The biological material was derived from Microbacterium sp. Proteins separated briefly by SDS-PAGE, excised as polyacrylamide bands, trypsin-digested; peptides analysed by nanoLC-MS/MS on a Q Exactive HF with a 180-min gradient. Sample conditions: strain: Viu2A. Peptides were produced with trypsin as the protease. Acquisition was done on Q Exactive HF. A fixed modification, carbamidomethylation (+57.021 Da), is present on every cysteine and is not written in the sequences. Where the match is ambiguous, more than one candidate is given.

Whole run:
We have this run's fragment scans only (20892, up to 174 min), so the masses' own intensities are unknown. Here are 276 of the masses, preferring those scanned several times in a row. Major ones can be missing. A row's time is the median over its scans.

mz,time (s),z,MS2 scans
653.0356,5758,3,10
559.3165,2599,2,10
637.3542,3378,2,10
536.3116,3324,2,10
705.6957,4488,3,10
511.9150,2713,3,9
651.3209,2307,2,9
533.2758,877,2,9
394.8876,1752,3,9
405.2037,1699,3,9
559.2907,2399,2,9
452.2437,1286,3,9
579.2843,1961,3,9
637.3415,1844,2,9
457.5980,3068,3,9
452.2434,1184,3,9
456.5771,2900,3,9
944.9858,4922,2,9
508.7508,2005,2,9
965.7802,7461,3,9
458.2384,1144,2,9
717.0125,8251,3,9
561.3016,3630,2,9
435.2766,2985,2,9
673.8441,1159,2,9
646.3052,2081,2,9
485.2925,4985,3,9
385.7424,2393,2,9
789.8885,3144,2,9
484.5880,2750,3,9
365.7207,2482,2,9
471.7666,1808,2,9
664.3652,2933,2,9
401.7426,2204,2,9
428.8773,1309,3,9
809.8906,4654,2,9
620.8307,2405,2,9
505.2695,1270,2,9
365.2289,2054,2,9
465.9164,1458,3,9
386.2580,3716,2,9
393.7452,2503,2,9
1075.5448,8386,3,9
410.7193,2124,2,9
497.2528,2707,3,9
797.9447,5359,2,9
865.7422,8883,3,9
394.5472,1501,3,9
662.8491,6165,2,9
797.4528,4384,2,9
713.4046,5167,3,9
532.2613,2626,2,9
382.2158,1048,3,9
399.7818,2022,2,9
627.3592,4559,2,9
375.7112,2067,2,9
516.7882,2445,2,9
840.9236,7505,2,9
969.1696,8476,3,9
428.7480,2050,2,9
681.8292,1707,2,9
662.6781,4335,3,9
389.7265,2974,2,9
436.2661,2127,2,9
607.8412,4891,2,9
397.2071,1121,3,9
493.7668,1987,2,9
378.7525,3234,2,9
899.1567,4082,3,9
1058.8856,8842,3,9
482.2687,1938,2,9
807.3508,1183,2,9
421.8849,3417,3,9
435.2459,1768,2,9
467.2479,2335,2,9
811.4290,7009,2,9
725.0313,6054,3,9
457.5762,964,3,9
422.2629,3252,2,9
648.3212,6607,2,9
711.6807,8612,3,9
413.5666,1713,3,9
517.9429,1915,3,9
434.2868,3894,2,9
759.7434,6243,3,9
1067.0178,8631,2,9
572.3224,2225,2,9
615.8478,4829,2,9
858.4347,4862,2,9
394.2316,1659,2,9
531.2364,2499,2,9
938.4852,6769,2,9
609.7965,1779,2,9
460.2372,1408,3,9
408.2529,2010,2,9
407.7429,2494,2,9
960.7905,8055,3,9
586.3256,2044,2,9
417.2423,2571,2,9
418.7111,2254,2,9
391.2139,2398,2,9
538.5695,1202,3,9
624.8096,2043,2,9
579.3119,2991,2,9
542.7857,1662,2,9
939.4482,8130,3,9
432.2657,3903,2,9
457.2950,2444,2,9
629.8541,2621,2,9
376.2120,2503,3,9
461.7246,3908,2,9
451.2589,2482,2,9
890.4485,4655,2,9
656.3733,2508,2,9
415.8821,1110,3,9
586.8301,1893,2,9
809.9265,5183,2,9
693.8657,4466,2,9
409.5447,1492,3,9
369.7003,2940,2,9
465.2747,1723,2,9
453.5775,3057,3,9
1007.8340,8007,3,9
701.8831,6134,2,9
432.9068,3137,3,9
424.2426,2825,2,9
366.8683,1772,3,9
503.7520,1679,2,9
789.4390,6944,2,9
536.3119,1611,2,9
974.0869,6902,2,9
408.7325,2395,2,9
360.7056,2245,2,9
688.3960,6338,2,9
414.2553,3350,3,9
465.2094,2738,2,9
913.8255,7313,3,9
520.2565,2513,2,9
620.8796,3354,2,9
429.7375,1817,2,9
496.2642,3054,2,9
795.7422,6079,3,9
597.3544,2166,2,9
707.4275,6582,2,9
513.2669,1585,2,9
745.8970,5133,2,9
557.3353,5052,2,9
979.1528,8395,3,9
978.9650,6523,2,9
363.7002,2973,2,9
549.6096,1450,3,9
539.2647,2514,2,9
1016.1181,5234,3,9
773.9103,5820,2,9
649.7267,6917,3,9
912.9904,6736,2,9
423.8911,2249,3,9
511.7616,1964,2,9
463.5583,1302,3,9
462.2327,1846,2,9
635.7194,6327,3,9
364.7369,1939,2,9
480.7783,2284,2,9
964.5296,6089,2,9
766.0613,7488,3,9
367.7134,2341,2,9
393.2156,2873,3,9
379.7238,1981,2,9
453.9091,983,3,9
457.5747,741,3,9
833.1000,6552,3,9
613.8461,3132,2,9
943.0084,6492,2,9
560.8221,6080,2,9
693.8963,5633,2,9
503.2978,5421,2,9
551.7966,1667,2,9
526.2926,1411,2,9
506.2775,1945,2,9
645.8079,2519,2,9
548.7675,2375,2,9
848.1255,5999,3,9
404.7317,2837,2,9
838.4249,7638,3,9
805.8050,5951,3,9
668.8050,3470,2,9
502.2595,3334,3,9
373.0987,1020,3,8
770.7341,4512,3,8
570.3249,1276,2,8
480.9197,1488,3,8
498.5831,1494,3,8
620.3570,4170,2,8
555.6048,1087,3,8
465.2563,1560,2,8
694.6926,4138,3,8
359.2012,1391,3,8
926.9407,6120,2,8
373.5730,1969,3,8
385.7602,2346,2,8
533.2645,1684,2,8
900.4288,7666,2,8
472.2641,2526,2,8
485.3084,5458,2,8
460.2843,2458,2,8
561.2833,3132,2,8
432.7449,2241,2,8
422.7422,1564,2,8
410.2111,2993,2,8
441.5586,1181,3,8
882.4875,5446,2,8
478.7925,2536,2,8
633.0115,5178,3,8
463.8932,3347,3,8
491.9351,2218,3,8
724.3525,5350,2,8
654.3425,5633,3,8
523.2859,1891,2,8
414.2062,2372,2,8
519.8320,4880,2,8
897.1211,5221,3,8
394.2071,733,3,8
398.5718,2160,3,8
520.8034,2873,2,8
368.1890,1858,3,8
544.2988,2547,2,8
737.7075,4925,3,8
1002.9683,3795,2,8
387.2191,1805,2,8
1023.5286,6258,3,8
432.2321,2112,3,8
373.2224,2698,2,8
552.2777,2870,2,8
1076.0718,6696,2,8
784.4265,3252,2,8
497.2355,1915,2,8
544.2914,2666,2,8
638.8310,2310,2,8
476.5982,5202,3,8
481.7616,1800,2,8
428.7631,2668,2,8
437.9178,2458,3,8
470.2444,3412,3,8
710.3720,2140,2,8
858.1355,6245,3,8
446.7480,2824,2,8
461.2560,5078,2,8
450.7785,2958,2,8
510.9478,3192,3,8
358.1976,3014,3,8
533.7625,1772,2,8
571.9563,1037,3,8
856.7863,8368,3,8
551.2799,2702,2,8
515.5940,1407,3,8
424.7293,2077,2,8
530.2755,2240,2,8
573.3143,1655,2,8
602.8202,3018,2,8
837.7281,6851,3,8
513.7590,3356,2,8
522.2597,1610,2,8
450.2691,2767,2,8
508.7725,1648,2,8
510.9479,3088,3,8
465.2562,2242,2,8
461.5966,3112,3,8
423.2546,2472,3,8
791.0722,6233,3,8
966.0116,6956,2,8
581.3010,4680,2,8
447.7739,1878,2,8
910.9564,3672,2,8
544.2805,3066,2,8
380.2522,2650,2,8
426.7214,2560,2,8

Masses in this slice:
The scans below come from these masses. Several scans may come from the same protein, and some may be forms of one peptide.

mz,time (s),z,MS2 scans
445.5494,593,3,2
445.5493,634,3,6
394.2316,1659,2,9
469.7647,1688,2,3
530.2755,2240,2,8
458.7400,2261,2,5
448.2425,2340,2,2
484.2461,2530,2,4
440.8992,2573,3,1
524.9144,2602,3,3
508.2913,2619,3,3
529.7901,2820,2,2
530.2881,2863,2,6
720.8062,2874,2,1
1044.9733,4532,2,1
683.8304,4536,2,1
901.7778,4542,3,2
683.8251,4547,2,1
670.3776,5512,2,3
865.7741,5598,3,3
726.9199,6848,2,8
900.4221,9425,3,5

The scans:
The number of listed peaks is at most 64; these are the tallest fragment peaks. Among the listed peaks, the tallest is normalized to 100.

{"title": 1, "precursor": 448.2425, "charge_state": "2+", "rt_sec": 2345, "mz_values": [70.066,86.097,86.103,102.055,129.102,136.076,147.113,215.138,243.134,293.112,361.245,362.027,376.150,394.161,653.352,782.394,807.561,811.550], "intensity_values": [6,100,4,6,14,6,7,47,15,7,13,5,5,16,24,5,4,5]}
Assignments:
147.11: y1
361.25: y3
653.35: y5
782.39: y6
243.13: b2
129.10: y1-H2O
215.14: a2
293.11: int. EY
376.15: int. YET-H2O
394.16: int. YET
86.10: imm L/I
102.06: imm E
136.08: imm Y
Peptide call: LEYETIK - 99%

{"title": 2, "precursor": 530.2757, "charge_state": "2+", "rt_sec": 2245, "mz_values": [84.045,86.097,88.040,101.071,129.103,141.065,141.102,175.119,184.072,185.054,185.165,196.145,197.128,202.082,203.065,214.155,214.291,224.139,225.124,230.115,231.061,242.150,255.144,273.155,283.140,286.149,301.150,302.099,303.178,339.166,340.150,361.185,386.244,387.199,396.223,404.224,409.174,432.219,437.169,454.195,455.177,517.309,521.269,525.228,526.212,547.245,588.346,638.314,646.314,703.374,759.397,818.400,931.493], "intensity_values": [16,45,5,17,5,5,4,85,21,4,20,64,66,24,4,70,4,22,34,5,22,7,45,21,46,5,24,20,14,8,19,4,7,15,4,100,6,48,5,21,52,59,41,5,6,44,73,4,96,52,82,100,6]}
Assignments:
175.12: y1
303.18: y2
404.22: y3
517.31: y4
588.35: y5
703.37: y6
818.40: y7
242.15: b2
286.15: y2-NH3
387.20: y3-NH3
224.14: b2-H2O
225.12: b2-NH3
339.17: b3-H2O
340.15: b3-NH3
454.20: b4-H2O
455.18: b4-NH3
525.23: b5-H2O
526.21: b5-NH3
638.31: b6-H2O
101.07: a1
214.16: a2
521.27: precursor-H2O²⁺
203.07: int. DD-CO
230.12: int. TQ
231.06: int. DD
302.10: int. DDA
84.05: imm Q-NH3
86.10: imm L/I
88.04: imm D
Peptide call: QLDDAITQR - 99%
Looks chimeric with: GGSVIVDAADR [z=2] - b3 202.08, b4 301.15, y3 361.19, y4 432.22, y5 547.25, y6 646.31, y7 759.40

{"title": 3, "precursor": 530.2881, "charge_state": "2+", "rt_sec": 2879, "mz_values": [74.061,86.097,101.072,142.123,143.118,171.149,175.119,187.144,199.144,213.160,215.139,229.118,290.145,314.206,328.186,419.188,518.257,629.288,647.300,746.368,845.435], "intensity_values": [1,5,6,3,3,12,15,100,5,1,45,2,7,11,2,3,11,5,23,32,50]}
Assignments:
175.12: y1
290.15: y2
419.19: y3
518.26: y4
647.30: y5
746.37: y6
845.44: y7
215.14: b2
314.21: b3
629.29: y5-H2O
74.06: a1
187.14: a2
171.15: int. VV-CO
199.14: int. VV
213.16: int. IV
229.12: int. VE
328.19: int. VVE
86.10: imm L/I
Peptide call: TIVVEVEDR - 99%

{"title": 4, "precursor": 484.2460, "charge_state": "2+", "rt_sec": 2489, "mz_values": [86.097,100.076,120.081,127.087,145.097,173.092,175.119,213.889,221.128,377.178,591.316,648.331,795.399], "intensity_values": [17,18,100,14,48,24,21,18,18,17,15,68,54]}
Assignments:
175.12: y1
648.33: y6
795.40: y7
173.09: b2
377.18: b4
591.32: b6
145.10: a2
86.10: imm L/I
120.08: imm F
Peptide call: ATFGTLSDR - 99%

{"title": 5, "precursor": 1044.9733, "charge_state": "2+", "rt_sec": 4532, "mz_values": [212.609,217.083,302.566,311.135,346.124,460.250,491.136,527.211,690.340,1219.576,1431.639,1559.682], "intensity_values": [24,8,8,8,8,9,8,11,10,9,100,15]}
Assignments:
460.25: y4
690.34: y6
1219.58: y10
1431.64: y12
1559.68: y14
217.08: int. SE
346.12: int. SEE
Peptide call: LSEEAGAPDLWDDTENAQK - 90%

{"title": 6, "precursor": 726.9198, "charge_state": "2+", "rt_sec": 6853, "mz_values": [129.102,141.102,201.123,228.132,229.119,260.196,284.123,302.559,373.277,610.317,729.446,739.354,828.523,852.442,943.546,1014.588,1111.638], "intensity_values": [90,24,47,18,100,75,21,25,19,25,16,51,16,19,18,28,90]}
Assignments:
260.20: y2
373.28: y3
729.45: y6
828.52: y7
943.55: y8
1014.59: y9
1111.64: y10
229.12: b2
201.12: a2
284.12: int. PAD
610.32: int. PADVNI
Peptide call: LDLPADVNIEIKL - 99%

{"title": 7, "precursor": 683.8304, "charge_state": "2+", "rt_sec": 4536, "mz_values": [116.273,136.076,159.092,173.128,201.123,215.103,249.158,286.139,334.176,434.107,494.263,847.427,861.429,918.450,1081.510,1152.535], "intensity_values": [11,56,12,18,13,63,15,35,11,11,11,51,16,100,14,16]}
Assignments:
861.43: y7
918.45: y8
1081.51: y9
215.10: b2
286.14: b3
173.13: int. SL-CO
201.12: int. SL
136.08: imm Y
Peptide call: VDAYGSLEDLER - 90%

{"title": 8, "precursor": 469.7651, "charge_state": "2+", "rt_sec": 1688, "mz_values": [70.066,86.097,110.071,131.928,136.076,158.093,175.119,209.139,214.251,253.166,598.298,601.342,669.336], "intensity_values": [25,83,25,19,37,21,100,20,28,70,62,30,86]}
Assignments:
175.12: y1
598.30: y4
669.34: y5
601.34: b5
158.09: y1-NH3
253.17: b2-NH3
70.07: imm P
86.10: imm L/I
136.08: imm Y
Peptide call: IRAPYYR - 99%

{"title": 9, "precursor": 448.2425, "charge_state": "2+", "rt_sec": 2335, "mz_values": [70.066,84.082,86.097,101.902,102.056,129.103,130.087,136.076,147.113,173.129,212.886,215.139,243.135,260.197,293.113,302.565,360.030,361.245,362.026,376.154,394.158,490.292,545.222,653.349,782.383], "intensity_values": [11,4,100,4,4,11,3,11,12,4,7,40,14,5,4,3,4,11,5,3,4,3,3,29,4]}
The same precursor as scan 1 and at about the same time. Recurring here: that scan's b2, y1, y3, y5 and y6.
Assignments:
147.11: y1
260.20: y2
361.25: y3
490.29: y4
653.35: y5
782.38: y6
243.14: b2
129.10: y1-H2O
130.09: y1-NH3
215.14: a2
293.11: int. EY
394.16: int. YET
84.08: imm K-NH3
86.10: imm L/I
102.06: imm E
136.08: imm Y
Peptide call: LEYETIK - 99%

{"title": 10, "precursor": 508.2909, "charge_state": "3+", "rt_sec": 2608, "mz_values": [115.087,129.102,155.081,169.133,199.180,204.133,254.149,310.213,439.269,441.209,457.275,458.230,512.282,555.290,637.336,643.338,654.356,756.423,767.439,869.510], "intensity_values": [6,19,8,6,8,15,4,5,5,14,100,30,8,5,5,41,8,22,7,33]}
Assignments:
204.13: y2
457.28: y5
643.34: y7
756.42: y8
869.51: y9
458.23: b4
555.29: b5
654.36: b6
767.44: b7
129.10: y1-H2O
441.21: b4-NH3
637.34: b6-NH3
155.08: int. PG
254.15: int. PGV
310.21: int. PVL
Peptide call: TKNNPVLIGEPGVGK - 99%

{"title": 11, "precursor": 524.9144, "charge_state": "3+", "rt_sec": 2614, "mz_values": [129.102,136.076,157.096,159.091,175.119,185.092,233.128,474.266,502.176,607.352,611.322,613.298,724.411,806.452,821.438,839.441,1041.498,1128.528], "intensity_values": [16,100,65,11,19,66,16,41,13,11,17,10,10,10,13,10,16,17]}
Assignments:
175.12: y1
474.27: y4
611.32: y5
724.41: y6
839.44: y7
1041.50: y9
1128.53: y10
613.30: y11²⁺
185.09: b2
157.10: a2
502.18: int. PSSDD
136.08: imm Y
Peptide call: SPYPSSDDIHAVER - 99%

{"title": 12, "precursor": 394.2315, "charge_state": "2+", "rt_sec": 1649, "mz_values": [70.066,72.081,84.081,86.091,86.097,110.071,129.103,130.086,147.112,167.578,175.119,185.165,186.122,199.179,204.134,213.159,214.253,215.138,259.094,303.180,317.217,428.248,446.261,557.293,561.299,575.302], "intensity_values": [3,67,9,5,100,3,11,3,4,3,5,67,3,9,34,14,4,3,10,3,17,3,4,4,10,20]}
Assignments:
147.11: y1
204.13: y2
317.22: y3
446.26: y4
575.30: y5
213.16: b2
129.10: y1-H2O
130.09: y1-NH3
186.12: y2-H2O
428.25: y4-H2O
557.29: y5-H2O
185.17: a2
259.09: int. EE
72.08: imm V
84.08: imm K-NH3
86.10: imm L/I
Peptide call: VIEEIGK - 99%

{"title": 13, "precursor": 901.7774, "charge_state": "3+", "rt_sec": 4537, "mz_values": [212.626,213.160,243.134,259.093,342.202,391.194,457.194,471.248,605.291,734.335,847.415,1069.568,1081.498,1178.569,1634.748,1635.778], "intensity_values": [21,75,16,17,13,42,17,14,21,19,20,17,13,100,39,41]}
Assignments:
391.19: y3
605.29: y5
734.34: y6
847.42: y7
1178.57: y10
1634.75: y14
213.16: b2
342.20: b3
471.25: b4
1069.57: b9
243.13: int. IE
259.09: int. EE
457.19: int. PTEE
Peptide call: VIEEIGKYHPTEEPSFIEVDSER - 90%

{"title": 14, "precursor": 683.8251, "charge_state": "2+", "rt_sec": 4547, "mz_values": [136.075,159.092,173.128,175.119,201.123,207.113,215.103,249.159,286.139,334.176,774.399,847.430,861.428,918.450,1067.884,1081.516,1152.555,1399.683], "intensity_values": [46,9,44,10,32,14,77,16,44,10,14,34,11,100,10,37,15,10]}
The same precursor as scan 7 and at about the same time. Shared peaks include scan 7's b2, b3, y7, y8 and y9.
Assignments:
175.12: y1
774.40: y6
861.43: y7
918.45: y8
1081.52: y9
1152.56: y10
215.10: b2
286.14: b3
173.13: int. SL-CO
201.12: int. SL
136.08: imm Y
Peptide call: VDAYGSLEDLER - 99%

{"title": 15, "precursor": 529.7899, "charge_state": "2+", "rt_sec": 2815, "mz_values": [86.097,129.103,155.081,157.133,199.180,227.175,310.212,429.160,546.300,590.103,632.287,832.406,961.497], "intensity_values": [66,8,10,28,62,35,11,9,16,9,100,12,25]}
Assignments:
632.29: y6
832.41: y8
227.18: b2
129.10: y1-H2O
310.21: b3-H2O
199.18: a2
429.16: int. PTDD
86.10: imm L/I
Peptide call: LLTVPTDDGK - 60%

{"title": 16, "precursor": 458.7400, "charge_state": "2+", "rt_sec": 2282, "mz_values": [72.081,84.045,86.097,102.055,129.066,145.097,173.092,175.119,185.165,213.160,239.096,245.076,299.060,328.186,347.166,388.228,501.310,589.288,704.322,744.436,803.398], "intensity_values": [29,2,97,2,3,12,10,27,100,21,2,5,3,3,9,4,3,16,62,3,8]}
Assignments:
175.12: y1
347.17: y3
589.29: y5
704.32: y6
803.40: y7
213.16: b2
328.19: b3
185.17: a2
245.08: int. DE
72.08: imm V
84.05: imm E-H2O
86.10: imm L/I
102.06: imm E
Peptide call: LVDELGDR - 99%

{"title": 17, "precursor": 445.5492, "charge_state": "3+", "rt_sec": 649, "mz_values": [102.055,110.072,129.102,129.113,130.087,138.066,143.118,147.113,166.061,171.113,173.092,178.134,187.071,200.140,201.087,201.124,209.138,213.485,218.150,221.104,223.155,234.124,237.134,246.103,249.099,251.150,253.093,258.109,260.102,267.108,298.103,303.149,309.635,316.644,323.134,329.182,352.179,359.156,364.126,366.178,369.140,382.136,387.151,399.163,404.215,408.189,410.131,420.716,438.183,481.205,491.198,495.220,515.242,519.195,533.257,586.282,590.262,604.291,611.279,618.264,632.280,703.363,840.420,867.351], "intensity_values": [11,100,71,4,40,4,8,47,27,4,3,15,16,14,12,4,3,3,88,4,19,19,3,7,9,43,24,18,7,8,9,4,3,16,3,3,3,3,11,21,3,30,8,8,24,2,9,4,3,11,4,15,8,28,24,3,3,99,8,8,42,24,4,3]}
Assignments:
147.11: y1
218.15: y2
404.22: y4
533.26: y5
604.29: y6
703.36: y7
840.42: y8
420.72: y8²⁺
611.28: y11²⁺
251.15: b2
366.18: b3
495.22: b4
632.28: b5
316.64: b5²⁺
129.10: y1-H2O
130.09: y1-NH3
200.14: y2-H2O
201.12: y2-NH3
329.18: y3-H2O
515.24: y5-H2O
586.28: y6-H2O
223.16: a2
143.12: int. VA-CO
171.11: int. VA
173.09: int. AE-CO
187.07: int. EG
201.09: int. AE
209.14: int. HV-CO
237.13: int. HV
249.10: int. EH-H2O
253.09: int. HD
258.11: int. AEG
267.11: int. EH
364.13: int. HDE-H2O
382.14: int. HDE
387.15: int. AEGE
481.21: int. DEHV
519.20: int. HDEH
102.06: imm E
110.07: imm H
Peptide call: LHDEHVAEGEAK - 99%

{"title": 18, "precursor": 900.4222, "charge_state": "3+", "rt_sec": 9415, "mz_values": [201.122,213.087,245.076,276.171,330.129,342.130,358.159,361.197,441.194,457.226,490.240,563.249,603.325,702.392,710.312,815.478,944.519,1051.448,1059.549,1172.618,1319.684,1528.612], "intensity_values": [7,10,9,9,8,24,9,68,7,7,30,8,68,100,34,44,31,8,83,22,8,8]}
Assignments:
361.20: y2
490.24: y3
603.33: y4
702.39: y5
815.48: y6
944.52: y7
1059.55: y8
1172.62: y9
1319.68: y10
276.17: b2
710.31: b6
1051.45: b9
213.09: int. DP
245.08: int. DE
330.13: int. VDD
342.13: int. PDE
358.16: int. LDE
457.23: int. DEIV
Peptide call: FKDGFDPDEVDDFLDEIVIEWR - 99%

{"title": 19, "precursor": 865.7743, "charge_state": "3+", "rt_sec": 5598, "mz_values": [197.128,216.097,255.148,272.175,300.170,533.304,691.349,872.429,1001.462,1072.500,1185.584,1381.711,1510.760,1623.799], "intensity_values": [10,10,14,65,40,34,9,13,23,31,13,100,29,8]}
Assignments:
533.30: y5
872.43: y8
1001.46: y9
1072.50: y10
1185.58: y11
1381.71: y13
691.35: y13²⁺
1510.76: y14
300.17: b2
272.18: a2
197.13: int. PV
216.10: int. NT
Peptide call: WLETAGVNTLEPVIAESHDGTISR - 90%

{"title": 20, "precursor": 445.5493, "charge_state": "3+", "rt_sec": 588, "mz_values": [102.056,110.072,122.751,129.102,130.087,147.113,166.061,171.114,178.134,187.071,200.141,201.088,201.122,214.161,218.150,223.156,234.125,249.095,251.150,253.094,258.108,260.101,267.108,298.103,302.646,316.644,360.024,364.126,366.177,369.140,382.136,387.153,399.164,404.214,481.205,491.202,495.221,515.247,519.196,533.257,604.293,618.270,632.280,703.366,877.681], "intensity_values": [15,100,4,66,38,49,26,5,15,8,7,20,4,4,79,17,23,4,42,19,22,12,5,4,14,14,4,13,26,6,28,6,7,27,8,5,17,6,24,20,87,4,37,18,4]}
The same precursor as scan 17. Shared peaks include scan 17's b5, b5²⁺, y1, y2, y4, y5, y6 and y7.
Assignments:
147.11: y1
218.15: y2
404.21: y4
533.26: y5
604.29: y6
703.37: y7
251.15: b2
366.18: b3
495.22: b4
632.28: b5
316.64: b5²⁺
129.10: y1-H2O
130.09: y1-NH3
200.14: y2-H2O
201.12: y2-NH3
515.25: y5-H2O
223.16: a2
171.11: int. VA
187.07: int. EG
201.09: int. AE
253.09: int. HD
258.11: int. AEG
267.11: int. EH
364.13: int. HDE-H2O
382.14: int. HDE
387.15: int. AEGE
481.21: int. DEHV
519.20: int. HDEH
102.06: imm E
110.07: imm H
Peptide call: LHDEHVAEGEAK - 99%

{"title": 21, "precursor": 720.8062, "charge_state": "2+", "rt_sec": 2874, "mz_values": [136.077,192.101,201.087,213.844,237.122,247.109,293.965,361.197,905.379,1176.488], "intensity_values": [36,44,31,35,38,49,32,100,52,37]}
Assignments:
361.20: y2
905.38: y8
1176.49: y11
247.11: b2-H2O
237.12: a2
201.09: int. AE
136.08: imm Y
Peptide call: YTAEADAAGDDWR - 90%

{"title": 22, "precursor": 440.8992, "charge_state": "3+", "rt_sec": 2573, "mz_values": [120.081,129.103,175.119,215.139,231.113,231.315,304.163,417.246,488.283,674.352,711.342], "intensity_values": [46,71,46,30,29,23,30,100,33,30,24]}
Assignments:
175.12: y1
304.16: y2
417.25: y3
488.28: y4
674.35: y6
120.08: imm F
Peptide call: EFIEKDAALER - 99%

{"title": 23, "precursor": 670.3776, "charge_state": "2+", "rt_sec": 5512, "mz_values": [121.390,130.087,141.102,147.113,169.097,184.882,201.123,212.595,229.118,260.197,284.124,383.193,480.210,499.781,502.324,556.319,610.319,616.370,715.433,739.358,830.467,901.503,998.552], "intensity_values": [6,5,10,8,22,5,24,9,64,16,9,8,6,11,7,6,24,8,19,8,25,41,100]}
Relative to scan 6, the neutral mass is about 113.08 Da lighter. Shared peaks include scan 6's b2. Shifted by that mass: scan 6's y2 to 147.11 (y1 here), y3 to 260.20 (y2 here), y6 to 616.37 (y5 here), y7 to 715.43 (y6 here), y8 to 830.47 (y7 here).
Assignments:
147.11: y1
260.20: y2
502.32: y4
616.37: y5
715.43: y6
830.47: y7
901.50: y8
998.55: y9
499.78: y9²⁺
556.32: y10²⁺
229.12: b2
130.09: y1-NH3
201.12: a2
141.10: int. PA-CO
169.10: int. PA
284.12: int. PAD
383.19: int. PADV
610.32: int. PADVNI
Peptide call: LDLPADVNIEIK - 99%

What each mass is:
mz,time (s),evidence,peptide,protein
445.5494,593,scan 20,LHDEHVAEGEAK,DivIVA domain-containing protein (A0ACD4B9V8)
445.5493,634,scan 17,LHDEHVAEGEAK,DivIVA domain-containing protein (A0ACD4B9V8)
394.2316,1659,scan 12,VIEEIGK,rpsP
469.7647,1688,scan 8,IRAPYYR,rpsP
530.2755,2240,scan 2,QLDDAITQR,AAA domain-containing protein (A0AAD3ZYJ2)
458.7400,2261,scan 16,LVDELGDR,RNA helicase (A0AAD3X5I7)
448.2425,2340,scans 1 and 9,LEYETIK,AAA domain-containing protein (A0AAD3ZYJ2)
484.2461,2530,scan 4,ATFGTLSDR,ffh
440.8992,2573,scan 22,EFIEKDAALER,AAA domain-containing protein (A0AAD3ZYJ2)
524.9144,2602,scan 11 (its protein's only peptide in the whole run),SPYPSSDDIHAVER,Beta-glucosidase (A0AAD3X0G4) (rests on one peptide)
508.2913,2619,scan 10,TKNNPVLIGEPGVGK,AAA domain-containing protein (A0AAD3ZYJ2)
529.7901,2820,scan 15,LLTVPTDDGK (uncertain),"Low specificity L-threonine aldolase (A0AAJ5VA00), if the peptide is right"
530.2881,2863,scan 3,TIVVEVEDR,rpsQ
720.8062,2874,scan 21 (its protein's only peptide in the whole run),YTAEADAAGDDWR,Tetratricopeptide repeat protein (A0A4Y4BCP8) (rests on one peptide)
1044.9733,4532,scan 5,LSEEAGAPDLWDDTENAQK,prfB
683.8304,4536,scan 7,VDAYGSLEDLER,ileS
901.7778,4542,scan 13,VIEEIGKYHPTEEPSFIEVDSER,rpsP
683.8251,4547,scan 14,VDAYGSLEDLER,ileS
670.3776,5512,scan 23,LDLPADVNIEIK,rpsJ
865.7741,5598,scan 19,WLETAGVNTLEPVIAESHDGTISR,pepN
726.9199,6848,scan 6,LDLPADVNIEIKL,rpsJ
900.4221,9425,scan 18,FKDGFDPDEVDDFLDEIVIEWR,DivIVA domain-containing protein (A0ACD4B9V8)

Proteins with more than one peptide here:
- Scans 1, 2, 9, 10 and 22: 4 peptides of AAA domain-containing protein (F6W70_00990, A0AAD3ZYJ2, Microbacterium maritypicum). These scans cover residues 54-68, 177-187, 334-342 and 357-363 of its 735 residues.
- Scans 6 and 23: 2 peptides of 30S ribosomal protein S10 (rpsJ, A0ACD4B4C1, Microbacterium maritypicum). These scans cover residues 90-102 of its 102 residues.
- Scans 8, 12 and 13: 3 peptides of Small ribosomal subunit protein bS16 (rpsP, A0A4Y4B6K9, Microbacterium maritypicum). These scans cover residues 13-19 and 33-55 of its 142 residues.
- Scans 17, 18 and 20: 2 peptides of DivIVA domain-containing protein (NMQ05_07210, A0ACD4B9V8, Microbacterium maritypicum). These scans cover residues 18-39 and 104-115 of its 198 residues.